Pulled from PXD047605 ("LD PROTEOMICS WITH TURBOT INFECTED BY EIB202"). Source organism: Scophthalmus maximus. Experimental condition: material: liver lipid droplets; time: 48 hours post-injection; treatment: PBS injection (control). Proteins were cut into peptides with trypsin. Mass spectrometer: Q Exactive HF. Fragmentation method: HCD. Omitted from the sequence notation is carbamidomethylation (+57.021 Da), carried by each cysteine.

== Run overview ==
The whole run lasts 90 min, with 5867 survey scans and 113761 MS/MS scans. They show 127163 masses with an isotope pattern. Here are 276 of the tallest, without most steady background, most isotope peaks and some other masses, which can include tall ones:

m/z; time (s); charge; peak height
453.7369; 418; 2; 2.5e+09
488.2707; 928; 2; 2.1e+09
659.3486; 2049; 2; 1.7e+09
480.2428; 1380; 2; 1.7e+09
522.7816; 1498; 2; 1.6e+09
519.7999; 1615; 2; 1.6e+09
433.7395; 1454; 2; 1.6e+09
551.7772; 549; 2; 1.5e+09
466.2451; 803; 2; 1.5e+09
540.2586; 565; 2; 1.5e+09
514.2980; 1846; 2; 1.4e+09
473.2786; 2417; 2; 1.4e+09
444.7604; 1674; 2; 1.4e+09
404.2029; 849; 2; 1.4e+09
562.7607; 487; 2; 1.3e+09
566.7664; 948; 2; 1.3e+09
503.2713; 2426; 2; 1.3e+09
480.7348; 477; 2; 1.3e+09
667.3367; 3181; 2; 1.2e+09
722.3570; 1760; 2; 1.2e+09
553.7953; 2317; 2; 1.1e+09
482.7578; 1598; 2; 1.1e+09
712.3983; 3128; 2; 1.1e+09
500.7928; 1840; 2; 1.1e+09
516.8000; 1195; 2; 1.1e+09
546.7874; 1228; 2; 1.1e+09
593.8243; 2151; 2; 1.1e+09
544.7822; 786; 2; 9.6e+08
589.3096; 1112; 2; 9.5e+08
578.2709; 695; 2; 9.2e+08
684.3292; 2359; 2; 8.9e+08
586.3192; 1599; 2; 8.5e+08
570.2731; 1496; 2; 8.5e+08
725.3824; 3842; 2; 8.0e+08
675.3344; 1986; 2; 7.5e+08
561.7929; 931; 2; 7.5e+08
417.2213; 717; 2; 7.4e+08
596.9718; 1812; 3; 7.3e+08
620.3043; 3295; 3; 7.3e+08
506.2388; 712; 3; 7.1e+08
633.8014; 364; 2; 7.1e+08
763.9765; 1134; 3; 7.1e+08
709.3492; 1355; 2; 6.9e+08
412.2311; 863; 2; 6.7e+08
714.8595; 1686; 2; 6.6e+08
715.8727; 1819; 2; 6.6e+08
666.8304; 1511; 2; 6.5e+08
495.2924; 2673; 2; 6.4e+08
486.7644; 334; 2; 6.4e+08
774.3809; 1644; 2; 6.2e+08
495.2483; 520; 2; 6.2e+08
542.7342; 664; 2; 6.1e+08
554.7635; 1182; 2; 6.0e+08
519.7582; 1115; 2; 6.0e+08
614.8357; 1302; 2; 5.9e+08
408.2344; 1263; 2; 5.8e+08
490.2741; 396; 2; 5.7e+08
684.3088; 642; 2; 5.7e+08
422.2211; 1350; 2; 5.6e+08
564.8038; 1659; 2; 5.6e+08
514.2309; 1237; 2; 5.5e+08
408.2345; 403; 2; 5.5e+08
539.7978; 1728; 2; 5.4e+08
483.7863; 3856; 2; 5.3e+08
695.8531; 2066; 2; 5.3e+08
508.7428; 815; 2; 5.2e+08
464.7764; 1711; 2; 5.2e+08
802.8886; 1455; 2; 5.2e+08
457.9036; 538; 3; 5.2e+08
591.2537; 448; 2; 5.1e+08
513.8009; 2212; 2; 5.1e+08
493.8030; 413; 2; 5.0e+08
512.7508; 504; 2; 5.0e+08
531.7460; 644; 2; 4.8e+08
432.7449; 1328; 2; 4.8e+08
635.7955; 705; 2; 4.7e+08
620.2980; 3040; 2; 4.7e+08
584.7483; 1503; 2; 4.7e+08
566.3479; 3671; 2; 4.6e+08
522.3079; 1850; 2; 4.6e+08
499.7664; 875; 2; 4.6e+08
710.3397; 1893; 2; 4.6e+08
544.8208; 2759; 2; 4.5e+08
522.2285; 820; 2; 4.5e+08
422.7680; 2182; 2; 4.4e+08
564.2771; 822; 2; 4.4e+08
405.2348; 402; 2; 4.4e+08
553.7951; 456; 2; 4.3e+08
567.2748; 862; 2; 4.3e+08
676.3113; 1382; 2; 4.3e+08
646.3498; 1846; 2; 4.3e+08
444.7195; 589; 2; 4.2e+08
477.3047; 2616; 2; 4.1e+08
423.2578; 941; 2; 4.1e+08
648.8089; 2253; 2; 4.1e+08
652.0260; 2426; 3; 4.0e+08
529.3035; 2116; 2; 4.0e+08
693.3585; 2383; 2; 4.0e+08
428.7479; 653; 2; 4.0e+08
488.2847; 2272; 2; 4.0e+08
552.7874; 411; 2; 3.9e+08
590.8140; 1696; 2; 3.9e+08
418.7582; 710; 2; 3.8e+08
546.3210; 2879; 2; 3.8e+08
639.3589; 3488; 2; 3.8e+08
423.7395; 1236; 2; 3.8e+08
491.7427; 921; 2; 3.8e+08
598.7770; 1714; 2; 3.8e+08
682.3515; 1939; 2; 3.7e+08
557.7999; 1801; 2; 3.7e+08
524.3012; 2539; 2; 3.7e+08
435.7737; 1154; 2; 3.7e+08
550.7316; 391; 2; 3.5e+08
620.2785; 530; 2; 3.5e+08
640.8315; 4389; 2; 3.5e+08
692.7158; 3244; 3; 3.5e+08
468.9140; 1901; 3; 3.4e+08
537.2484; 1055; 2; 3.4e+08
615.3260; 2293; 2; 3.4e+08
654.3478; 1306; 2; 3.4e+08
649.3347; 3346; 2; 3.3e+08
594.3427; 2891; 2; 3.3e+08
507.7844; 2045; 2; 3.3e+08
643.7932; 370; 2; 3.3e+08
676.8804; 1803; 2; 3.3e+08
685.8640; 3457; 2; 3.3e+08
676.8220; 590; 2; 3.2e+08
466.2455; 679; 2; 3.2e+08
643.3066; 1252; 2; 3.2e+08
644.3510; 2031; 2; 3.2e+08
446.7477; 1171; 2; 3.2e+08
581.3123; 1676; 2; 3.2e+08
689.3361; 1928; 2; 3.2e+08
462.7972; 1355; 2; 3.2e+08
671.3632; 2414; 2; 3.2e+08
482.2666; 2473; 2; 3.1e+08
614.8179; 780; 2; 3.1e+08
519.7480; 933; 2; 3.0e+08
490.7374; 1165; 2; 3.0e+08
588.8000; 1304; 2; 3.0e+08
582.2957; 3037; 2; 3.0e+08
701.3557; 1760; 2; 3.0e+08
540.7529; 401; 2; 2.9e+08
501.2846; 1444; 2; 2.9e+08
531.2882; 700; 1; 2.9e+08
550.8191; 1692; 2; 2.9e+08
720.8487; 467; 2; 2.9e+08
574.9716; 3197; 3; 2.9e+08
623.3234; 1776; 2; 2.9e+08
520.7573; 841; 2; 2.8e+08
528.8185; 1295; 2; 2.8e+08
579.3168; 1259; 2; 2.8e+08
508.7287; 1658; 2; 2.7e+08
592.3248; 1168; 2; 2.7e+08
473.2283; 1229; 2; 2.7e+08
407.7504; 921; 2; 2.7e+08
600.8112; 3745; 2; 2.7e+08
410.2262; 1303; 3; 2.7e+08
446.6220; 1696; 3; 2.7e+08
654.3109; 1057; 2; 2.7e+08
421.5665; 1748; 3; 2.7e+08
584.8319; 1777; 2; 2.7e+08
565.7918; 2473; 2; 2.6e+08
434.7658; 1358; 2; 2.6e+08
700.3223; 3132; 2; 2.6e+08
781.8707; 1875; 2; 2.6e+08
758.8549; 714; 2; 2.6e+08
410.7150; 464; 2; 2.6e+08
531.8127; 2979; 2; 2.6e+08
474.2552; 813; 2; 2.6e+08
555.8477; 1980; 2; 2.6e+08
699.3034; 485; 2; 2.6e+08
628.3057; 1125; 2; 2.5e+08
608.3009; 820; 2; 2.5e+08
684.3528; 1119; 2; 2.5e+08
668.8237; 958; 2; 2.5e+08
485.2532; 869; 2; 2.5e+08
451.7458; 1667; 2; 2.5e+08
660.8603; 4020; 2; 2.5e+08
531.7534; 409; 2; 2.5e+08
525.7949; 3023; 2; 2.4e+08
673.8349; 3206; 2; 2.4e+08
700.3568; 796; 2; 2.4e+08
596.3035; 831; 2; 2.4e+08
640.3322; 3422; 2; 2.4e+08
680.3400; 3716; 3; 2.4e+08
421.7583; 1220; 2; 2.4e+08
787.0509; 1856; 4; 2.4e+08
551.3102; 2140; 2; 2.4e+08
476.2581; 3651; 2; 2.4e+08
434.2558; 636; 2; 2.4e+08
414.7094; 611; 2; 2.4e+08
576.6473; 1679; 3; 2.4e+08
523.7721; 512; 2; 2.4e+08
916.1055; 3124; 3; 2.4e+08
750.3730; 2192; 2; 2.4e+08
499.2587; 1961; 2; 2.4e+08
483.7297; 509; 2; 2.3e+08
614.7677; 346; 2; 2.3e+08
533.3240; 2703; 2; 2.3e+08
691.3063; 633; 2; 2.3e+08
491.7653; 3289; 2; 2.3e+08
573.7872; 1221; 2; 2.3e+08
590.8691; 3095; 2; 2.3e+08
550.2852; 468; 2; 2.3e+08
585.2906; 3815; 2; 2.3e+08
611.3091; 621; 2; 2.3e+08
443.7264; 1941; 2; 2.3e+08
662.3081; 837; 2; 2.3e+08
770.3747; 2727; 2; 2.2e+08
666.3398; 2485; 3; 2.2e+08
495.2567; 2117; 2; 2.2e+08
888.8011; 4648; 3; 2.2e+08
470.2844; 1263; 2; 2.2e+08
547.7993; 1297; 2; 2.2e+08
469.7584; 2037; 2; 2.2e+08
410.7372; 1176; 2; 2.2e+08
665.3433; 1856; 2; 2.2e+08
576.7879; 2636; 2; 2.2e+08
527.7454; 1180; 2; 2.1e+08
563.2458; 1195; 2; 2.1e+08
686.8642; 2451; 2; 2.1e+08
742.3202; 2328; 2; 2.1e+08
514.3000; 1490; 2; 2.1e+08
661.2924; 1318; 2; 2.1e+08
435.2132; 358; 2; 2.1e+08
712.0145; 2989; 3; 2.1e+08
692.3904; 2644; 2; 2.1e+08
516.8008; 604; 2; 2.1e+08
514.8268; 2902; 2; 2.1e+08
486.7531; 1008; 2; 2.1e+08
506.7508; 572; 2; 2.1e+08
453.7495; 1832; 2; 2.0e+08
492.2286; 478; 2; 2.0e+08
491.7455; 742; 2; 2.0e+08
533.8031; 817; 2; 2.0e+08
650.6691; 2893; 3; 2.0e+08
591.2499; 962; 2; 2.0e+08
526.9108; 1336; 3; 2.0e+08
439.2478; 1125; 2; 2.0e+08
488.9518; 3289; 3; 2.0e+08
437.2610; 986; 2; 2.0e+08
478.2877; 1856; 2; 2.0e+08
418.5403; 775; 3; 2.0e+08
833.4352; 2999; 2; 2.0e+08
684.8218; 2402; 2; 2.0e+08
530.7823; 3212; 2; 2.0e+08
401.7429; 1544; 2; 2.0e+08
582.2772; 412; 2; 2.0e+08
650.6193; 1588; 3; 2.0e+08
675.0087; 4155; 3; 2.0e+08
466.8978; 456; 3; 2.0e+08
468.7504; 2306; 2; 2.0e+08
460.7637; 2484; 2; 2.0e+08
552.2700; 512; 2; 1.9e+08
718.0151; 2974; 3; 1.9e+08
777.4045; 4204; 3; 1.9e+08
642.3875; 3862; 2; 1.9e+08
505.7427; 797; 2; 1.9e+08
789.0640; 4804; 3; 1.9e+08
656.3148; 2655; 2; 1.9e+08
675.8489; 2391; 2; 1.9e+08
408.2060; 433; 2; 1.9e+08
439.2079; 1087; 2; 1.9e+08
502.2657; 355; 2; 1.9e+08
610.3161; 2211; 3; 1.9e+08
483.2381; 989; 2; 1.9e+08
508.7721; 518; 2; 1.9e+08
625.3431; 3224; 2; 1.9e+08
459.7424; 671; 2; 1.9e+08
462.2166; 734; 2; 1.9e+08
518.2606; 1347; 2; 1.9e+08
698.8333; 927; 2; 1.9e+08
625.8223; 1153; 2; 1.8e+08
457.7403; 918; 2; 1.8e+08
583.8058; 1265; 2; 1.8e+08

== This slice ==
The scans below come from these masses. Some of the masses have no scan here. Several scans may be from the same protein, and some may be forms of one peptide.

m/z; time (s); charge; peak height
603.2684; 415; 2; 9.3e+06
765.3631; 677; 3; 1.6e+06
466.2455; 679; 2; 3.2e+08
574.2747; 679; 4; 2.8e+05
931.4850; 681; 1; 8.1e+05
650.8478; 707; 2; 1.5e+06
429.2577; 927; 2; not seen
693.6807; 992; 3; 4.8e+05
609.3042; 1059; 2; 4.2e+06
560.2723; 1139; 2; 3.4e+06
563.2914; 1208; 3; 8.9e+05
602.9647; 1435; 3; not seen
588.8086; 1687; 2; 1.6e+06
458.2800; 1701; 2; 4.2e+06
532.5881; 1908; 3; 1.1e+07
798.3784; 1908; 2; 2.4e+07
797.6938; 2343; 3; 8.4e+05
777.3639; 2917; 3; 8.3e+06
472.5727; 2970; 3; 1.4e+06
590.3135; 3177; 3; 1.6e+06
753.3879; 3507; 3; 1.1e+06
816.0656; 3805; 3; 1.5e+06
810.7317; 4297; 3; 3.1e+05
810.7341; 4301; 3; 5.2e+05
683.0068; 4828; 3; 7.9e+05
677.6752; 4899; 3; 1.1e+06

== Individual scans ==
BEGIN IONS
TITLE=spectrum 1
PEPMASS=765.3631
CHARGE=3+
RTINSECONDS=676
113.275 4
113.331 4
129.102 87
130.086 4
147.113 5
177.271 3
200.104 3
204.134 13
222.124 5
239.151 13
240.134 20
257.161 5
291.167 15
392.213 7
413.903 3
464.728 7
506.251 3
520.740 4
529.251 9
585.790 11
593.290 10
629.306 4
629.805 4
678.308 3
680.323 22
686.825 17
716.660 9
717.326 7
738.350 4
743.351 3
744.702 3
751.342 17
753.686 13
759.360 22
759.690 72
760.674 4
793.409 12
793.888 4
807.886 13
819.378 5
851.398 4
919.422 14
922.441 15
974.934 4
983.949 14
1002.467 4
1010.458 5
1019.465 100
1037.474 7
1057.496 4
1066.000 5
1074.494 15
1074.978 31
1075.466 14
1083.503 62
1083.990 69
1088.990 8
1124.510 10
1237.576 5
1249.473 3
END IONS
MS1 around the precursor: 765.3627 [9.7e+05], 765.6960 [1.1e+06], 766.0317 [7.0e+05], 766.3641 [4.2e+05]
Candidates:
1. KQAEAERDELSDELSSNTSGK, high
Marked peaks:
129.10	y1-H2O+
130.09	y1-NH3+
147.11	y1+
200.10	internal QA
204.13	y2+
239.15	b2-H2O+
240.13	b2-NH3+
257.16	b2+
291.17	y3+
392.21	y4+
464.73	b8++
506.25	y5+
520.74	b9-NH3++
529.25	b9++
585.79	b10++
593.29	y6+
629.31	b11++
629.81	b11++ M+1
678.31	b12-NH3++
680.32	y7+
686.83	b12++
751.34	b13++
759.36	parent-H2O+++
759.69	parent-NH3+++
793.41	y8+
807.89	b14++
819.38	y15++
851.40	b15++
919.42	y17++
922.44	y9+
974.93	y18-H2O++
983.95	y18++
1002.47	b18++
1010.46	y19-H2O++
1019.47	y19++
1037.47	y10+
1057.50	b9+
1074.49	b20++
1074.98	y20-NH3++
1083.50	y20++
1124.51	y11+
1237.58	y12+

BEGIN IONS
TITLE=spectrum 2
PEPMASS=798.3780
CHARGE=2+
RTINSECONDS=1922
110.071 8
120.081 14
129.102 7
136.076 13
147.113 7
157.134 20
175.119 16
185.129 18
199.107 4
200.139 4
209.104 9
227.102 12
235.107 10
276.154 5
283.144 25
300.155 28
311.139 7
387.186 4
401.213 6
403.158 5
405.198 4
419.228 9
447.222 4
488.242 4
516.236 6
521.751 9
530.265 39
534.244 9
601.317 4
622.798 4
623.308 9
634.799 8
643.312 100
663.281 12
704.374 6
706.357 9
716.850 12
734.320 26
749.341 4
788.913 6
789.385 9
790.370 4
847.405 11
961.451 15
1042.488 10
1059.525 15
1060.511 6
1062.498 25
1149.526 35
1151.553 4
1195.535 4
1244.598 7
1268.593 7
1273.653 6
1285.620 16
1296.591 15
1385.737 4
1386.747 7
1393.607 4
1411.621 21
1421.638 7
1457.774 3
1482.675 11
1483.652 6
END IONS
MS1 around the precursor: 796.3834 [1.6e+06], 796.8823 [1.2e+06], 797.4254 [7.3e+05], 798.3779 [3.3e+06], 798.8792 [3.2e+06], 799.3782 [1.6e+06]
Candidates:
1. IADFSTNLAEEEEK, high
Marked peaks:
120.08	imm. F
129.10	y1-H2O+
147.11	y1+
157.13	a2+
185.13	b2+
235.11	internal FS
276.15	y2+
300.16	b3+
387.19	y3-H2O+
405.20	y3+
419.23	a4+
447.22	b4+
534.24	y4+
663.28	y5+
734.32	y6+
749.34	b7+
847.41	y7+
961.45	y8+
1062.50	b10+
1149.53	y10+
1296.59	y11+
1393.61	y12-H2O+
1411.62	y12+

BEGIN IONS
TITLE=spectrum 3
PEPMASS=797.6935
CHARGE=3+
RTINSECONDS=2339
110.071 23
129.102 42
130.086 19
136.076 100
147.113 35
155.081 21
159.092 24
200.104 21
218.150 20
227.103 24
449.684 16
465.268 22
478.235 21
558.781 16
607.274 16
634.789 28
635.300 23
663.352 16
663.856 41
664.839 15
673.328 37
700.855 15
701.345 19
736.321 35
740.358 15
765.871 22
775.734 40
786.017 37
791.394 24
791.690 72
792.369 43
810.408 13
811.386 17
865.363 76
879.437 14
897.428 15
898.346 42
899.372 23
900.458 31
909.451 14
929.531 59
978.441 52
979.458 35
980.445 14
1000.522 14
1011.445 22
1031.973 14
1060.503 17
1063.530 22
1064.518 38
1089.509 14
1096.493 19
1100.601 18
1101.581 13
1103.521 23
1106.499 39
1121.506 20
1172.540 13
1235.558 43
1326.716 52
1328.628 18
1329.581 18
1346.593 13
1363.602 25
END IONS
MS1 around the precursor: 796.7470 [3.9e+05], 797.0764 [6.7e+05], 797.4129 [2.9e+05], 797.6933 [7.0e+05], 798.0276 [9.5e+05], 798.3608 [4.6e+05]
Candidates:
1. QAEDDKNNLQEQLEEEMEAK, high
Marked peaks:
129.10	y1-H2O+
130.09	y1-NH3+
147.11	y1+
200.10	b2+
218.15	y2+
449.68	b8-NH3++
478.24	y4+
607.27	y5+
736.32	y6+
791.69	parent-H2O+++
865.36	y7+
898.35	b8-NH3+
978.44	y8+
1011.45	b9-NH3+
1031.97	y17++
1096.49	y18++
1106.50	y9+
1235.56	y10+
1346.59	y11-NH3+
1363.60	y11+
Another precursor seems to contribute: KM[+15.9949]PSNVINYPQGNPAELSVSVK/3 at m/z 796.75, with b8+ 900.46, y9+ 929.53, b9+ 1063.53, y11+ 1100.60

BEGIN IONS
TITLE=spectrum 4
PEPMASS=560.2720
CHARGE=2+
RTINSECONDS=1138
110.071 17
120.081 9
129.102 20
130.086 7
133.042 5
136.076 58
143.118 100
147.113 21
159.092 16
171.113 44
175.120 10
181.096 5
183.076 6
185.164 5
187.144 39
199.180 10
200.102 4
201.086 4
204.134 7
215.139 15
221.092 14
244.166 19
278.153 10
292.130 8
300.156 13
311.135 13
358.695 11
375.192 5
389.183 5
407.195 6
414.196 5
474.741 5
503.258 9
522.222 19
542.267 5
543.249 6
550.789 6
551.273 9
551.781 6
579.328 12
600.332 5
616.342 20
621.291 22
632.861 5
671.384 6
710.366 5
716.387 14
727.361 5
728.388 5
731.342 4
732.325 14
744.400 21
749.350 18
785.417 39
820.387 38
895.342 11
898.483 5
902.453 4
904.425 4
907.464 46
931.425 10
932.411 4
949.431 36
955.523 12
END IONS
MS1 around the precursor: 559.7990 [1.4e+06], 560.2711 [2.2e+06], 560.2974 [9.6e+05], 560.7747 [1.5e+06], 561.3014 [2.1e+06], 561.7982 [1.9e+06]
Candidates:
1. GLEAQVDEMK, high
Marked peaks:
129.10	y1-H2O+
130.09	y1-NH3+
143.12	a2+
147.11	y1+
171.11	b2+
183.08	internal EA-H2O
200.10	internal AQ
201.09	internal EA
278.15	y2+
300.16	b3+
389.18	y3-H2O+
407.20	y3+
414.20	internal AQVD
522.22	y4+
621.29	y5+
731.34	y6-H2O+
732.33	y6-NH3+
749.35	y6+
820.39	y7+
931.43	y8-H2O+
932.41	y8-NH3+
949.43	y8+

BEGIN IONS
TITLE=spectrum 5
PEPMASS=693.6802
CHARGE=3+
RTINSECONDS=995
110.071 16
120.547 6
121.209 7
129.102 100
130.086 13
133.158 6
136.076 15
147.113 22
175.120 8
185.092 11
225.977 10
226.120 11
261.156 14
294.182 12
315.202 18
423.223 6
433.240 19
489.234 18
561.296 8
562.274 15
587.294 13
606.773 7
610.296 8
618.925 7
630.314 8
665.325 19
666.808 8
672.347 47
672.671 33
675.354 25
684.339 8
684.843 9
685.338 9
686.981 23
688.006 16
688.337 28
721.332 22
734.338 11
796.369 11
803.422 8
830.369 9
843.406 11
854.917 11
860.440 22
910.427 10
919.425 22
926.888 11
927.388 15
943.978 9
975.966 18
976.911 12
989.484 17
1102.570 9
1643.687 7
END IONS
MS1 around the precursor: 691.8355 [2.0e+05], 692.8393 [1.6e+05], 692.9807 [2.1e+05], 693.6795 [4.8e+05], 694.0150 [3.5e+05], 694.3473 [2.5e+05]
Candidates:
1. KLETDM[+15.9949]KDLEGQIETANK, high
Marked peaks:
129.10	y1-H2O+
130.09	y1-NH3+
147.11	y1+
261.16	y2+
433.24	y4+
489.23	b8++
562.27	y5+
587.29	b5+
610.30	b10++
672.35	parent-CH4SO+++
688.01	parent-NH3+++
688.34	parent-NH3+++ M+1
734.34	b6+
803.42	y7+
843.41	y8-NH3+
854.92	y15++
860.44	y8+
910.43	y16-H2O++
919.43	y16++
975.97	y17++
989.48	y9+
1102.57	y10+

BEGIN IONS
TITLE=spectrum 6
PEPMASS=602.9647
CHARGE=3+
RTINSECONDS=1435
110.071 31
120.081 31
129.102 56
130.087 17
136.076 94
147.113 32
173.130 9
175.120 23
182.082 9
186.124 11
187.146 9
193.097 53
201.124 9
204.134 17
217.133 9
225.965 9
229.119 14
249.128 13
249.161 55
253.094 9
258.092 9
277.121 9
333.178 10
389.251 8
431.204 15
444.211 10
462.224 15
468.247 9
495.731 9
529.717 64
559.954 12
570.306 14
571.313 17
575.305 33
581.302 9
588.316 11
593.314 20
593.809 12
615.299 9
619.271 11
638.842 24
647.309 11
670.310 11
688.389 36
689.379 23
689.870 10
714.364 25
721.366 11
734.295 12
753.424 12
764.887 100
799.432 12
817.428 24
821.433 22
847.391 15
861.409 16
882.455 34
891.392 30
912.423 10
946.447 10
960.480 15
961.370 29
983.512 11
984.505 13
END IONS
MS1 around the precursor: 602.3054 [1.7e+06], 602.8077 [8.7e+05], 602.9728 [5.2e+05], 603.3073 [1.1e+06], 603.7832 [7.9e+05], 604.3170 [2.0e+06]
Candidates:
1. KLDEM[+15.9949]SGNVELLEEGK, high
Marked peaks:
129.10	y1-H2O+
130.09	y1-NH3+
147.11	y1+
186.12	y2-H2O+
204.13	y2+
333.18	y3+
444.21	y4-H2O+
462.22	y4+
468.25	b4-H2O+
495.73	b9++
575.31	y5+
688.39	y6+
817.43	y7+
891.39	b8+

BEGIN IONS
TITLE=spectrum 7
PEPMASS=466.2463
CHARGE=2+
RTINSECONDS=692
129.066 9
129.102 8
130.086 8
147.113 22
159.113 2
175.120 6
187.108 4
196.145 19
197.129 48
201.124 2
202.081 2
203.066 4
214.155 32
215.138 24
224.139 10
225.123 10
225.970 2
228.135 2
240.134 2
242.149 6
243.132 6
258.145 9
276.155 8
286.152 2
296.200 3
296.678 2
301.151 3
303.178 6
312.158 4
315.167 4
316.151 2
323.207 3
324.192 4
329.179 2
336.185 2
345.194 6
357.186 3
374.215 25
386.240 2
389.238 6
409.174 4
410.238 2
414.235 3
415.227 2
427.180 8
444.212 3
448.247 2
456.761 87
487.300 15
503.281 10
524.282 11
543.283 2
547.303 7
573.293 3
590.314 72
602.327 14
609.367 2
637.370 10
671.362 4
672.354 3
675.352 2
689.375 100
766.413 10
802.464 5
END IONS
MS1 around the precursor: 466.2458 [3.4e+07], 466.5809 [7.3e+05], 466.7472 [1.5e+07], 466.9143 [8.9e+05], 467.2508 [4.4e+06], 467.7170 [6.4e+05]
Candidates:
1. QNVSNLEK, high
Marked peaks:
129.10	y1-H2O+
130.09	y1-NH3+
147.11	y1+
258.15	y2-H2O+
276.16	y2+
301.15	internal NVS
315.17	internal SNL
336.19	y6-H2O++
345.19	y6++
389.24	y3+
414.24	internal VSNL
503.28	y4+
573.29	y5-NH3+
590.31	y5+
671.36	y6-H2O+
672.35	y6-NH3+
689.38	y6+

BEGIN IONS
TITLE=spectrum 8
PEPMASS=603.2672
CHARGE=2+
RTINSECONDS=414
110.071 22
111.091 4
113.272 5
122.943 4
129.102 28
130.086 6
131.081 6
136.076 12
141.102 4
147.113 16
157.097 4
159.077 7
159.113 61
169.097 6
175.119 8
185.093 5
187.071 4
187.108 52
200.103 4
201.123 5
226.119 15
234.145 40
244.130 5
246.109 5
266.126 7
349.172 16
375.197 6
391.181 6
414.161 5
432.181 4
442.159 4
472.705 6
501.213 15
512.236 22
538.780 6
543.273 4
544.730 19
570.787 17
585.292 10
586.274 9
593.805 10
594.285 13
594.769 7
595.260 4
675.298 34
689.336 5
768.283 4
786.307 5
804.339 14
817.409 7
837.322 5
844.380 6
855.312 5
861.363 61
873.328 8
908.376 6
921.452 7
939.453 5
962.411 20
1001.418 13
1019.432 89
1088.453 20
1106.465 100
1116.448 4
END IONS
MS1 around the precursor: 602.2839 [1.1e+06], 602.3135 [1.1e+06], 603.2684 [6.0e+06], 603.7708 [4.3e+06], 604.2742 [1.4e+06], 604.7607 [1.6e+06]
Candidates:
1. VSGTGEYYDSK, high
Marked peaks:
129.10	y1-H2O+
130.09	y1-NH3+
131.08	internal GT-CO
136.08	imm. Y
147.11	y1+
159.08	internal GT
159.11	a2+
169.10	b2-H2O+
187.07	internal GE
187.11	b2+
226.12	b3-H2O+
234.15	y2+
244.13	b3+
246.11	internal SGT
349.17	y3+
442.16	internal YYD
472.71	y8-H2O++
501.21	y9-H2O++
512.24	y4+
544.73	y10-H2O++
675.30	y5+
804.34	y6+
861.36	y7+
962.41	y8+
1001.42	y9-H2O+
1019.43	y9+
1088.45	y10-H2O+
1106.47	y10+

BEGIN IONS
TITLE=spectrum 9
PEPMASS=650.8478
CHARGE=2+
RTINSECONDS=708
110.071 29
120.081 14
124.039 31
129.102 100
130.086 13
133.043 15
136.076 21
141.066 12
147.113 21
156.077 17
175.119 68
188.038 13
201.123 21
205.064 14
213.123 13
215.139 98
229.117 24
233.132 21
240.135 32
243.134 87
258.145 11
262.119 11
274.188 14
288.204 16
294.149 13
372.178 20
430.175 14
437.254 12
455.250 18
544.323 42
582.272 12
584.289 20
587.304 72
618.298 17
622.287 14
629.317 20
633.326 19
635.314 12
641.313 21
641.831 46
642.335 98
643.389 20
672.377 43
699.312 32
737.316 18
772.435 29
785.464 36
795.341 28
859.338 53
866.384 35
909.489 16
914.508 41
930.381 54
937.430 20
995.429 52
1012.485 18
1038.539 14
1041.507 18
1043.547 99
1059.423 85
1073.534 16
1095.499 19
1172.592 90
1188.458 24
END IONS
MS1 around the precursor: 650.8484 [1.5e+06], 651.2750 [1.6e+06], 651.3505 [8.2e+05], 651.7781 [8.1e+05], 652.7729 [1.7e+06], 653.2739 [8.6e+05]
Candidates:
1. KEEELQNALAR, high
Marked peaks:
175.12	y1+
240.14	b2-H2O+
258.15	b2+
544.32	y5+
629.32	b5+
642.34	parent-NH3++
672.38	y6+
785.46	y7+
914.51	y8+
1043.55	y9+
1172.59	y10+
Another precursor seems to contribute: LEEACDM[+15.9949]YVR/2 at m/z 651.27, with b2+ 243.13, y2+ 274.19, b3+ 372.18, y3+ 437.25, y4+ 584.29, y5+ 699.31, y7+ 930.38, y8+ 1059.42

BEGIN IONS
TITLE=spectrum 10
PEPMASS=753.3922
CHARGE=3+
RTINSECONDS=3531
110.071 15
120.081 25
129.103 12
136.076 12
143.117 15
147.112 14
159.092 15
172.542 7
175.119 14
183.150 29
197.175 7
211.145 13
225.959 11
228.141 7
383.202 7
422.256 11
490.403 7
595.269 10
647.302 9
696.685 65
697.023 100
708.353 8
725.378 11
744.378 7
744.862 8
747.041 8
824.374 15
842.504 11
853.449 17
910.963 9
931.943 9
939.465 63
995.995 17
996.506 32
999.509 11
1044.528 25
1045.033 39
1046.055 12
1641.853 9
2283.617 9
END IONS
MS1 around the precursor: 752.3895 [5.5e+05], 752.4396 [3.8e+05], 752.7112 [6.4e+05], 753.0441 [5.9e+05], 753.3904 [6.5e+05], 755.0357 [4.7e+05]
Candidates:
1. AVPLGDTVVLRPTDGGFSWDR, fairly high
Marked peaks:
120.08	imm. F
143.12	a2+
159.09	imm. W
175.12	y1+
647.30	y11++
744.38	y13-H2O++
744.86	y13-NH3++
824.37	y7+
853.45	y15++
910.96	y16++
939.47	y17++
996.00	y18++
996.51	y18++ M+1
1044.53	y19++
1045.03	y19++ M+1

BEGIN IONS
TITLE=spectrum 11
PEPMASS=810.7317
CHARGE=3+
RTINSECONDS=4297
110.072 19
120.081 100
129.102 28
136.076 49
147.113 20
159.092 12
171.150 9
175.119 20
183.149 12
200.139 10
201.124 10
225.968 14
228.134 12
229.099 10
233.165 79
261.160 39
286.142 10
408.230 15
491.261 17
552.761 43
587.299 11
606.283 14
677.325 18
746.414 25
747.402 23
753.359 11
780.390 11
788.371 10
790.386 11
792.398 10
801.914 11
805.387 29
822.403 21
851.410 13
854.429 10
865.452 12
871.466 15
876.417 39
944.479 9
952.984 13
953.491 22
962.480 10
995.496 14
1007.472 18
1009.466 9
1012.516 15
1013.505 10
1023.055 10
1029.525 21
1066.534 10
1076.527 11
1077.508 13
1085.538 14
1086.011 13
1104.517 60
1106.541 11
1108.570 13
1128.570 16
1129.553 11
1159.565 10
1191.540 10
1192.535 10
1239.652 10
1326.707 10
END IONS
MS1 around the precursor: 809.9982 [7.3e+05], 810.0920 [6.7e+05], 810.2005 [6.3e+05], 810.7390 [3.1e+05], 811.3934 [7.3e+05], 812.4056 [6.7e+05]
Candidates:
1. FLFVDKDFLNSPMAQADWSAK, high
Marked peaks:
120.08	imm. F
129.10	y1-H2O+
147.11	y1+
159.09	imm. W
200.14	y2-H2O+
201.12	y2-NH3+
228.13	internal LN
229.10	internal PM
233.17	a2+
261.16	b2+
408.23	b3+
491.26	y4+
552.76	y10++
606.28	y5+
677.33	y6+
788.37	y7-NH3+
805.39	y7+
865.45	b7+
876.42	y8+
995.50	b8-NH3+
1007.47	y9+
1012.52	b8+
1076.53	y19-H2O++
1085.54	y19++
1104.52	y10+
1108.57	b9-NH3+
1191.54	y11+
1192.54	y11+ M+1
1239.65	b10+

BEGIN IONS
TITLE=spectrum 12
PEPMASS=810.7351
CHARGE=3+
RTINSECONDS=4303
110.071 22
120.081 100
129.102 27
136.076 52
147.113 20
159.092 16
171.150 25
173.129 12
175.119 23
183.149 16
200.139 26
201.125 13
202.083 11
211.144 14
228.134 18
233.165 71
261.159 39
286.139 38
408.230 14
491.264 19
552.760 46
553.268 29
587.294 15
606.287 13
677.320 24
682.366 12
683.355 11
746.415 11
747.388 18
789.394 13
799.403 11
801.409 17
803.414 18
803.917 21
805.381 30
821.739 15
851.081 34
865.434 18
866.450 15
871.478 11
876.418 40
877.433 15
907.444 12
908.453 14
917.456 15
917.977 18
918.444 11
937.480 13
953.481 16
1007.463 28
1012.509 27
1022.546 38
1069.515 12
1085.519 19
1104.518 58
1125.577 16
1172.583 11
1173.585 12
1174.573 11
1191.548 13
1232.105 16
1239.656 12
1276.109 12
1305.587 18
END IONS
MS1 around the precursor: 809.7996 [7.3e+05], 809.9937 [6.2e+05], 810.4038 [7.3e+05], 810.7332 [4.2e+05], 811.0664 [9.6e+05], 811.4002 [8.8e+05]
Same precursor as scan 11 and at about the same time. Shared peaks include scan 11's y6+, y7+, y8+, y9+, y10+, y10++, y11+ and y19++.
Candidates:
1. FLFVDKDFLNSPMAQADWSAK, high
Marked peaks:
120.08	imm. F
129.10	y1-H2O+
147.11	y1+
159.09	imm. W
200.14	y2-H2O+
201.13	y2-NH3+
202.08	internal NS
228.13	internal LN
233.17	a2+
261.16	b2+
408.23	b3+
491.26	y4+
552.76	y10++
606.29	y5+
677.32	y6+
805.38	y7+
865.43	b7+
876.42	y8+
877.43	b15++
1007.46	y9+
1012.51	b8+
1085.52	y19++
1104.52	y10+
1125.58	b9+
1191.55	y11+
1239.66	b10+
1305.59	y12+

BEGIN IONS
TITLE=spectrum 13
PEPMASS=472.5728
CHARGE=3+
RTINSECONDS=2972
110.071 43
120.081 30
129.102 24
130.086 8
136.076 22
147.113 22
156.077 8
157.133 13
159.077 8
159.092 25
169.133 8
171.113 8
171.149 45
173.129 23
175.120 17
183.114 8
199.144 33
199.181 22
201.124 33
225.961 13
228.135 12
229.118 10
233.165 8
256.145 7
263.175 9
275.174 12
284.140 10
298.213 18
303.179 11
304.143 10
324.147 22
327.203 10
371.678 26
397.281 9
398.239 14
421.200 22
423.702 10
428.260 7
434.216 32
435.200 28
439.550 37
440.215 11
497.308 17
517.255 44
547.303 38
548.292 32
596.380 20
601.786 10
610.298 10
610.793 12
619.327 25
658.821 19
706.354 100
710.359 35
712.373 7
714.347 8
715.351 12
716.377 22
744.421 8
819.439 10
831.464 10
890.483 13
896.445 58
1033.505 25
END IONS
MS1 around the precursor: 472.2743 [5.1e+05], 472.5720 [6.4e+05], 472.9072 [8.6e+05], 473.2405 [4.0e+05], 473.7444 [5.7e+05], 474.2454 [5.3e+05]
Candidates:
1. VPWHWYLMQR, high
Marked peaks:
110.07	imm. H
136.08	imm. Y
159.09	imm. W
169.13	a2+
175.12	y1+
256.15	internal PW-CO
284.14	internal PW
303.18	y2+
324.15	internal WH
421.20	internal PWH
434.22	y3+
435.20	b6++
439.55	y9+++
440.22	y6-NH3++
517.26	y7++
547.30	y4+
601.79	y8-NH3++
610.30	y8++
658.82	y9++
706.35	b5+
710.36	y5+
896.45	y6+
1033.51	y7+

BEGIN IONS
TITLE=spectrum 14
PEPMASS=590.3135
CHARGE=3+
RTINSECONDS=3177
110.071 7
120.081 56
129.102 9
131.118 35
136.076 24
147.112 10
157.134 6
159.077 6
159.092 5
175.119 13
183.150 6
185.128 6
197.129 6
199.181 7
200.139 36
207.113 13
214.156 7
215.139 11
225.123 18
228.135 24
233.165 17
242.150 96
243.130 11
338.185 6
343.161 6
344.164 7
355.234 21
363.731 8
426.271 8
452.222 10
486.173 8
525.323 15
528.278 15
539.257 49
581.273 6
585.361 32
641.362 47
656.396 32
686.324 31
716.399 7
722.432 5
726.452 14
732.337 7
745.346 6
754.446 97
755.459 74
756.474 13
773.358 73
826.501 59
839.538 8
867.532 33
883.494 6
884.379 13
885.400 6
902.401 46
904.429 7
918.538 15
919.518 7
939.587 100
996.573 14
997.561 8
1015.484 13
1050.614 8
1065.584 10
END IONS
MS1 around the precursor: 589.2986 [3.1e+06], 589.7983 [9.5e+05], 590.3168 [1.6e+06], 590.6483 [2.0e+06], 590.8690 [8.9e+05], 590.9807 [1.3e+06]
Candidates:
1. LREELLLESFSNYR, high
Marked peaks:
120.08	imm. F
136.08	imm. Y
175.12	y1+
338.19	y2+
452.22	y3+
528.28	b4+
539.26	y4+
641.36	b5+
686.32	y5+
726.45	a6+
754.45	b6+
773.36	y6+
839.54	a7+
867.53	b7+
902.40	y7+
996.57	b8+
1015.48	y8+
Another precursor seems to contribute: LQLAVAPLVEK/2 at m/z 590.87, with y1+ 147.11, b2+ 242.15, b3+ 355.23, b4+ 426.27, y5+ 585.36, y6+ 656.40, y8+ 826.50, y9+ 939.59

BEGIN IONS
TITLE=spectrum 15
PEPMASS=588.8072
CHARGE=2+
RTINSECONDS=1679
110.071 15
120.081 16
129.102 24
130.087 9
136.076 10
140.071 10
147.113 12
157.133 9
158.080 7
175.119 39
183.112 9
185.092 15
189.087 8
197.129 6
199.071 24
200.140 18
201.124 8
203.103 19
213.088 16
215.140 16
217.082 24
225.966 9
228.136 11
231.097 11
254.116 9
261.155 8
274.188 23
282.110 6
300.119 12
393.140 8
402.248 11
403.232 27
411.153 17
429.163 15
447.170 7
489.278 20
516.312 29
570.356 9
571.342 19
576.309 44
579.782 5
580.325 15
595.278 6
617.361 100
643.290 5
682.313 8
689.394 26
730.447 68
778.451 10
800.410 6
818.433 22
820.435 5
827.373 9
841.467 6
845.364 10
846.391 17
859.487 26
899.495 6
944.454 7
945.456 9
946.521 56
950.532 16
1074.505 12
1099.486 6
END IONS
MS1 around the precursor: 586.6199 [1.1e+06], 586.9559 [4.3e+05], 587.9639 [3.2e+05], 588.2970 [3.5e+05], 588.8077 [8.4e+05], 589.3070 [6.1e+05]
Candidates:
1. ETSELTIEVR, high
Marked peaks:
175.12	y1+
189.09	internal TS
197.13	internal LT-H2O
199.07	internal SE-H2O
203.10	a2+
213.09	b2-H2O+
215.14	internal LT
217.08	internal SE
231.10	b2+
274.19	y2+
300.12	b3-H2O+
403.23	y3+
429.16	b4-H2O+
447.17	b4+
516.31	y4+
617.36	y5+
643.29	b6-H2O+
730.45	y6+
841.47	y7-H2O+
859.49	y7+
946.52	y8+

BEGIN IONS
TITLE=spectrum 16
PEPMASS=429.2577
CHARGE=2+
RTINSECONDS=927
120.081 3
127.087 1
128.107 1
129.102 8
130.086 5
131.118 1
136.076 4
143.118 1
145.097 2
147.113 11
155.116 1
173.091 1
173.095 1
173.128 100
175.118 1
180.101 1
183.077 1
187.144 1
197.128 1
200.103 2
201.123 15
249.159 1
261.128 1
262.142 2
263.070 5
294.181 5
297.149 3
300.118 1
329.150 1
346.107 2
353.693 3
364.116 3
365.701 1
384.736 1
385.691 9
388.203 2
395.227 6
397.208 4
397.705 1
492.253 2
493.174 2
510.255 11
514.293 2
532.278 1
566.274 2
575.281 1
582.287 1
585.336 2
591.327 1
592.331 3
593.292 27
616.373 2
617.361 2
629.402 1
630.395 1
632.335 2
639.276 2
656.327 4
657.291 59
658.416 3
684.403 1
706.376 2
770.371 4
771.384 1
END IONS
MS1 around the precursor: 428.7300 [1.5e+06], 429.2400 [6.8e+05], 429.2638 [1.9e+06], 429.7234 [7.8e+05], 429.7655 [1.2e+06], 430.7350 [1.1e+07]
Candidates:
1. AQALLVDK, fairly high
Marked peaks:
129.10	y1-H2O+
130.09	y1-NH3+
147.11	y1+
183.08	b2-NH3+
200.10	b2+
262.14	y2+
384.74	y7-H2O++
658.42	y6+

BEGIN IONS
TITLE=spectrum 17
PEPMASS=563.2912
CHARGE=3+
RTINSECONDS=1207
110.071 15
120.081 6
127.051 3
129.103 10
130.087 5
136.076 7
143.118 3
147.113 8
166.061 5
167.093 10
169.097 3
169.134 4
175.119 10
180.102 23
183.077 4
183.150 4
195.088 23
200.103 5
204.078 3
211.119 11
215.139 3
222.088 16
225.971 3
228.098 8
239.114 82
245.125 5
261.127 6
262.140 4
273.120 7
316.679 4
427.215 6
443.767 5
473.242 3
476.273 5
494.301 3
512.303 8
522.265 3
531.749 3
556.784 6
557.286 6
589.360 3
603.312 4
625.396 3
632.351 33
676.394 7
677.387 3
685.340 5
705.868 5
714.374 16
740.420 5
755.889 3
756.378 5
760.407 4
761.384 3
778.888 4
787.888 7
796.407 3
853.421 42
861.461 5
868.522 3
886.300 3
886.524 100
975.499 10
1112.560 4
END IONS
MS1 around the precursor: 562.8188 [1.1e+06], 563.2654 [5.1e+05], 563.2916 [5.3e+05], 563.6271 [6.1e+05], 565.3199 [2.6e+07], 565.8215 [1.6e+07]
Candidates:
1. LM[+15.9949]TTLHNTQPNFVR, high
Marked peaks:
110.07	imm. H
120.08	imm. F
175.12	y1+
261.13	b2+
316.68	y5++
556.78	y9++
557.29	parent-H2O+++
632.35	y5+
714.37	y12++
755.89	y13-CH4SO++
760.41	y6+
778.89	y13-H2O++
787.89	y13++
861.46	y7+
975.50	y8+
1112.56	y9+

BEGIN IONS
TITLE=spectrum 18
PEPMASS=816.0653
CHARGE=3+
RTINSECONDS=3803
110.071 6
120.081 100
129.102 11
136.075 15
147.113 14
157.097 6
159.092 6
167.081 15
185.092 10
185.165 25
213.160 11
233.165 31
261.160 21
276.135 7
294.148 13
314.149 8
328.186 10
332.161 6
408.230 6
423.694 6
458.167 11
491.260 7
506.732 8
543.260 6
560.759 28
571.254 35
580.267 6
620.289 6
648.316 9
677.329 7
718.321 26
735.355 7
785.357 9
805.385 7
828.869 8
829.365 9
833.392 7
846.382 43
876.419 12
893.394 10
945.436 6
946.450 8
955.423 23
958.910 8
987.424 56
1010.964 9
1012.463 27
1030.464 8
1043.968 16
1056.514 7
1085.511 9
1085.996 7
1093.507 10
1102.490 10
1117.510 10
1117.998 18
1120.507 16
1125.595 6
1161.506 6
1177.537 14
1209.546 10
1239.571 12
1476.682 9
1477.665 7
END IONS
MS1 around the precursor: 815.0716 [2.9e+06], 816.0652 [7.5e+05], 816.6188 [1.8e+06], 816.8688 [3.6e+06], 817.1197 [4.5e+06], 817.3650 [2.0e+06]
Compared with scan 12, the neutral mass is about 15.99 Da heavier. The peaks in common include that scan's b2+, b3+, b9+, y1+, y4+, y6+, y7+ and y8+. Moved by the same mass, divided by the ion's charge: scan 12's y10+ to 1120.51, y10++ to 560.76, y19++ to 1093.51.
Candidates:
1. FLFVDKDFLNSPM[+15.9949]AQADWSAK, fairly high
Marked peaks:
120.08	imm. F
129.10	y1-H2O+
147.11	y1+
159.09	imm. W
233.17	a2+
261.16	b2+
408.23	b3+
491.26	y4+
560.76	y10++
677.33	y6+
805.39	y7+
876.42	y8+
1010.96	y18-H2O++
1056.51	y10-CH4SO+
1093.51	y19++
1102.49	y10-H2O+
1120.51	y10+
1125.60	b9+

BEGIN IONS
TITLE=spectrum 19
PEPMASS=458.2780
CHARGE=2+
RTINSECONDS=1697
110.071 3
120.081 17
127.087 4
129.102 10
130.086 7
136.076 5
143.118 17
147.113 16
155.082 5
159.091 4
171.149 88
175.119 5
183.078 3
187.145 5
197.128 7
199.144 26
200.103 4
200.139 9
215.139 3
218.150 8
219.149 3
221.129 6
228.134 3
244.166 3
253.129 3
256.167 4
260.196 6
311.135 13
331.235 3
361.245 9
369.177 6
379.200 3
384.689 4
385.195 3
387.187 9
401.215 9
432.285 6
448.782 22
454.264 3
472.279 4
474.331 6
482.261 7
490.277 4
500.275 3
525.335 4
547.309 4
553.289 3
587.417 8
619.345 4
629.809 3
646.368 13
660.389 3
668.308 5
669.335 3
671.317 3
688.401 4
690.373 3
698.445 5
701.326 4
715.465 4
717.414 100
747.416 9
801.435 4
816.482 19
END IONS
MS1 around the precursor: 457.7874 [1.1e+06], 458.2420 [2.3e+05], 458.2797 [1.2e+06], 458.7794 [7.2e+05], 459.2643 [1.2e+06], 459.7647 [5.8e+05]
Candidates:
1. VVGLDTIAK, high
Marked peaks:
129.10	y1-H2O+
130.09	y1-NH3+
147.11	y1+
171.15	a2+
187.15	internal TI-CO
197.13	internal TI-H2O
199.14	b2+
200.14	y2-H2O+
215.14	internal TI
218.15	y2+
256.17	b3+
331.24	y3+
387.19	internal GLDT
432.29	y4+
547.31	y5+
660.39	y6+
717.41	y7+
816.48	y8+

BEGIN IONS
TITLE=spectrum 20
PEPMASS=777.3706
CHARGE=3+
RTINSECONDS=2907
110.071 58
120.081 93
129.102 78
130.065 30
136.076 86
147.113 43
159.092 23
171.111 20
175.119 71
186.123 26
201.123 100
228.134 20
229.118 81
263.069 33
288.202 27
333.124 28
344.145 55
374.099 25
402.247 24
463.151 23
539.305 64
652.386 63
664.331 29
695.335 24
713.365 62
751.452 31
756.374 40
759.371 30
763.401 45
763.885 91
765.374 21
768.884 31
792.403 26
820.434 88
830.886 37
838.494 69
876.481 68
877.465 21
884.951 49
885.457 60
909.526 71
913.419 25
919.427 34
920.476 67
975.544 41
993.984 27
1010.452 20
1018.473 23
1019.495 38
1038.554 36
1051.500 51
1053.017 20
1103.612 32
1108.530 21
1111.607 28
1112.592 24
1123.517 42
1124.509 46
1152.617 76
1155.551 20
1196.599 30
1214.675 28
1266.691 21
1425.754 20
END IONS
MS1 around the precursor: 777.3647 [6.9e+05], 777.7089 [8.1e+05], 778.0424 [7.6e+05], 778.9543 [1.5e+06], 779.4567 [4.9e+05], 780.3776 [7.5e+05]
Candidates:
1. VEDM[+15.9949]AELTCLNEASVLHNIR, fairly high
Marked peaks:
110.07	imm. H
175.12	y1+
201.12	a2+
228.13	internal LN
229.12	b2+
263.07	internal DM[+15.9949]
288.20	y2+
344.15	b3+
402.25	y3+
463.15	internal EDM[+15.9949]A
539.31	y4+
652.39	y5+
713.37	y12++
751.45	y6+
763.89	y13++
820.43	y14++
838.49	y7+
884.95	y15++
885.46	y15++ M+1
909.53	y8+
920.48	y16++
993.98	y17++
1038.55	y9+
1051.50	y18++
1152.62	y10+
1425.75	y12+
Another precursor seems to contribute: EGTYQVIVTVGEMK/2 at m/z 777.40, with y1+ 147.11, y6+ 664.33, y7+ 763.40, y8+ 876.48, y10+ 1103.61

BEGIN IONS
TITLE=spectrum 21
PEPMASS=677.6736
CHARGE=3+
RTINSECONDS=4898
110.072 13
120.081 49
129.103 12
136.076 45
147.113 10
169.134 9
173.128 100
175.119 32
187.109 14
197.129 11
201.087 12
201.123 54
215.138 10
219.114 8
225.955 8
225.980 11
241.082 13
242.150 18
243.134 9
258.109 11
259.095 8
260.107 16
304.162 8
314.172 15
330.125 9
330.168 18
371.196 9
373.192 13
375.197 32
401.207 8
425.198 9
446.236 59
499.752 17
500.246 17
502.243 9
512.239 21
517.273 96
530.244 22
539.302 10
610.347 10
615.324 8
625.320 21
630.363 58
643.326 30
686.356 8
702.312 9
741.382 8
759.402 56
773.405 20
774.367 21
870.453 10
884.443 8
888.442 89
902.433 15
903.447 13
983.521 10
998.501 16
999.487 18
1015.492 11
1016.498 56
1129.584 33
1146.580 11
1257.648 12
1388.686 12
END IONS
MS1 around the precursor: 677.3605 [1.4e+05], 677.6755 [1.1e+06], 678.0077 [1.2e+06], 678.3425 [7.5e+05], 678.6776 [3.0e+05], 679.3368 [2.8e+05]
Candidates:
1. SLEAELMQLQEELAAAER, high
Marked peaks:
173.13	a2+
175.12	y1+
201.09	internal EA
201.12	b2+
215.14	internal LE-CO
241.08	internal EE-H2O
242.15	internal QL
243.13	internal LE
258.11	internal QE
259.10	internal EE
260.11	internal MQ
304.16	y2+
314.17	internal LEA
330.17	b3+
371.20	y7-H2O++
373.19	internal LMQ
375.20	y3+
401.21	b4+
446.24	y4+
499.75	y9-H2O++
500.25	y5-NH3+
512.24	b5-H2O+
517.27	y5+
530.24	b5+
625.32	b6-H2O+
630.36	y6+
643.33	b6+
741.38	y7-H2O+
759.40	y7+
774.37	b7+
888.44	y8+
902.43	b8+
998.50	b9-NH3+
999.49	y9-NH3+
1016.50	y9+
1129.58	y10+
1257.65	y11+
1388.69	y12+

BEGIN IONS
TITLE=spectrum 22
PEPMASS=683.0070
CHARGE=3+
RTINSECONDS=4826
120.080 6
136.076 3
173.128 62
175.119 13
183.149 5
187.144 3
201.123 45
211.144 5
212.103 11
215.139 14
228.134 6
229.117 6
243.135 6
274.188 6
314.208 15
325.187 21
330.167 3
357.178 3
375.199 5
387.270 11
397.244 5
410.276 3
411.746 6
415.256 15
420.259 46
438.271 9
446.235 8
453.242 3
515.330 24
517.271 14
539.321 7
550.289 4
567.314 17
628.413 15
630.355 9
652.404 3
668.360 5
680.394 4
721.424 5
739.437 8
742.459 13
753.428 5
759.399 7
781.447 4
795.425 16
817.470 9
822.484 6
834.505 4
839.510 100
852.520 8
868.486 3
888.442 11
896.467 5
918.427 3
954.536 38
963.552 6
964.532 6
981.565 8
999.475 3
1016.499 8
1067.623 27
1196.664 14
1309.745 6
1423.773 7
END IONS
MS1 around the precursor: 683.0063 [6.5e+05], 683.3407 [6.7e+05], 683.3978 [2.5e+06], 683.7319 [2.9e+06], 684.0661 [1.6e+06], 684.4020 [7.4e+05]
Relative to scan 21, the neutral mass is about 16.00 Da heavier. Recurring here: scan 21's y1+, y3+, y4+, y5+, y6+, y7+, y8+ and y9+. Moved by the same mass: scan 21's b8+ to 918.43.
Candidates:
1. SLEAELM[+15.9949]QLQEELAAAER, high
Marked peaks:
173.13	a2+
175.12	y1+
201.12	b2+
330.17	b3+
375.20	y3+
446.24	y4+
517.27	y5+
630.36	y6+
759.40	y7+
888.44	y8+
918.43	b8+
999.48	y9-NH3+
1016.50	y9+
Another precursor seems to contribute: SLLTPLNLEIDPNIQIVR/3 at m/z 683.40, with y2+ 274.19, b3+ 314.21, y3+ 387.27, b4+ 415.26, y4+ 515.33, y5+ 628.41, b7+ 739.44, y6+ 742.46, y7+ 839.51, b8+ 852.52, y8+ 954.54, b9+ 981.57, y9+ 1067.62, y10+ 1196.66, y11+ 1309.75

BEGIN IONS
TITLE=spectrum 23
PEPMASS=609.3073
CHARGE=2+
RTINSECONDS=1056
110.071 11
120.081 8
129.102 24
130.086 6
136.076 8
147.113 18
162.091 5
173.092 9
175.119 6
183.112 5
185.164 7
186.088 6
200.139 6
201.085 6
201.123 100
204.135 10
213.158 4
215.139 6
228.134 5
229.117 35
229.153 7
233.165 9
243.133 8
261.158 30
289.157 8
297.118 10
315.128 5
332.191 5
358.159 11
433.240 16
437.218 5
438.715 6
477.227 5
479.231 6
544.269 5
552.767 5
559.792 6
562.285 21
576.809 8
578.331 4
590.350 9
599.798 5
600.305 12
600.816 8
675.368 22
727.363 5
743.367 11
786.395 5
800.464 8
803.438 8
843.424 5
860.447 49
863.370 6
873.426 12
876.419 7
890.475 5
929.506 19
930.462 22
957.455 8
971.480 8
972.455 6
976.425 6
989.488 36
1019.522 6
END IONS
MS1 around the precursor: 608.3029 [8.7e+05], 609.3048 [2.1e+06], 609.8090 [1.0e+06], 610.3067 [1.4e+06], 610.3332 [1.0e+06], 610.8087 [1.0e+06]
Compared with scan 5, the neutral mass is about 861.42 Da lighter. The peaks in common include that scan's y1+, y2+, y4+, y5+, y7+, y8+ and y9+.
Candidates:
1. DLEGQIETANK, high
Marked peaks:
129.10	y1-H2O+
130.09	y1-NH3+
147.11	y1+
173.09	internal TA
186.09	internal GQ
201.12	a2+
215.14	internal LE-CO
229.12	b2+
243.13	internal LE
261.16	y2+
297.12	internal EGQ-H2O
315.13	internal EGQ
332.19	y3+
358.16	b3+
433.24	y4+
544.27	y5-H2O+
562.29	y5+
600.31	parent-H2O++
675.37	y6+
786.40	y7-NH3+
803.44	y7+
843.42	y8-NH3+
860.45	y8+
957.46	b9+
971.48	y9-H2O+
972.46	y9-NH3+
989.49	y9+

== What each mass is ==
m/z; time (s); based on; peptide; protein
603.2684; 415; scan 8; VSGTGEYYDSK; NADH dehydrogenase [ubiquinone] 1 alpha subcomplex subunit 1 (A0A6A4T1F4)
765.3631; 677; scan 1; KQAEAERDELSDELSSNTSGK; Putative myosin-11 (A0A2U9BQ67)
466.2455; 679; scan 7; QNVSNLEK; Putative myosin-11 (A0A2U9BQ67)
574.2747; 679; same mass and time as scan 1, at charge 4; KQAEAERDELSDELSSNTSGK; Putative myosin-11 (A0A2U9BQ67)
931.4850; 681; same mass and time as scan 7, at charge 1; QNVSNLEK; Putative myosin-11 (A0A2U9BQ67)
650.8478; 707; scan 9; KEEELQNALAR; Putative myosin-11 (A0A2U9BQ67)
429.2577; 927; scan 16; AQALLVDK; Putative myosin-11 (A0A2U9BQ67)
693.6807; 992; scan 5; KLETDM[+15.9949]KDLEGQIETANK; Putative myosin-11 (A0A2U9BQ67)
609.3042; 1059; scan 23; DLEGQIETANK; Putative myosin-11 (A0A2U9BQ67)
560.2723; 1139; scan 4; GLEAQVDEMK; Putative myosin-11 (A0A2U9BQ67)
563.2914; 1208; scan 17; LM[+15.9949]TTLHNTQPNFVR; Putative myosin-11 (A0A2U9BQ67)
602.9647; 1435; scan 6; KLDEM[+15.9949]SGNVELLEEGK; Putative myosin-11 (A0A2U9BQ67)
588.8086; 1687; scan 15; ETSELTIEVR; Putative myosin-11 (A0A2U9BQ67)
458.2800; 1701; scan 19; VVGLDTIAK; Putative myosin-11 (A0A2U9BQ67)
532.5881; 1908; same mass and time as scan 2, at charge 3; IADFSTNLAEEEEK; Putative myosin-11 (A0A2U9BQ67)
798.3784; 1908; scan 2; IADFSTNLAEEEEK; Putative myosin-11 (A0A2U9BQ67)
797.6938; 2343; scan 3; QAEDDKNNLQEQLEEEMEAK; Putative myosin-11 (A0A2U9BQ67)
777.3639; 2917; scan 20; VEDM[+15.9949]AELTCLNEASVLHNIR; Putative myosin-11 (A0A2U9BQ67)
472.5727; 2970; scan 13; VPWHWYLMQR; NADH dehydrogenase [ubiquinone] 1 alpha subcomplex subunit 1 (A0A6A4T1F4)
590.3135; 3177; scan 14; LREELLLESFSNYR; Putative myosin-11 (A0A2U9BQ67)
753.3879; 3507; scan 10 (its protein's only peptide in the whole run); AVPLGDTVVLRPTDGGFSWDR; tRNA wybutosine-synthesizing protein 4 (A0A2U9CBZ5) (rests on one peptide)
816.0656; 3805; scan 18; FLFVDKDFLNSPM[+15.9949]AQADWSAK; Putative myosin-11 (A0A2U9BQ67)
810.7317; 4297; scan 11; FLFVDKDFLNSPMAQADWSAK; Putative myosin-11 (A0A2U9BQ67)
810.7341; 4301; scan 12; FLFVDKDFLNSPMAQADWSAK; Putative myosin-11 (A0A2U9BQ67)
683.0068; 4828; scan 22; SLEAELM[+15.9949]QLQEELAAAER; Putative myosin-11 (A0A2U9BQ67)
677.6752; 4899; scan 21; SLEAELMQLQEELAAAER; Putative myosin-11 (A0A2U9BQ67)

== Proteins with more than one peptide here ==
- Scans 1, 2, 3, 4, 5, 6, 7, 9, 11, 12, 14, 15, 16, 17, 18, 19, 20, 21, 22 and 23: 17 peptides of Putative myosin-11 (SMAX5B_001958, A0A2U9BQ67). These scans cover residues 12-32, 86-105, 293-306, 623-631, 662-675, 936-943, 1006-1019, 1086-1096, 1230-1239, 1338-1357, 1377-1392, 1439-1446, 1534-1543, 1619-1636, 1682-1699 and 1702-1722 of its 1969 residues.
- Scans 8 and 13: 2 peptides of NADH dehydrogenase [ubiquinone] 1 alpha subcomplex subunit 1 (F2P81_008122, A0A6A4T1F4). These scans cover residues 30-39 and 43-53 of its 97 residues.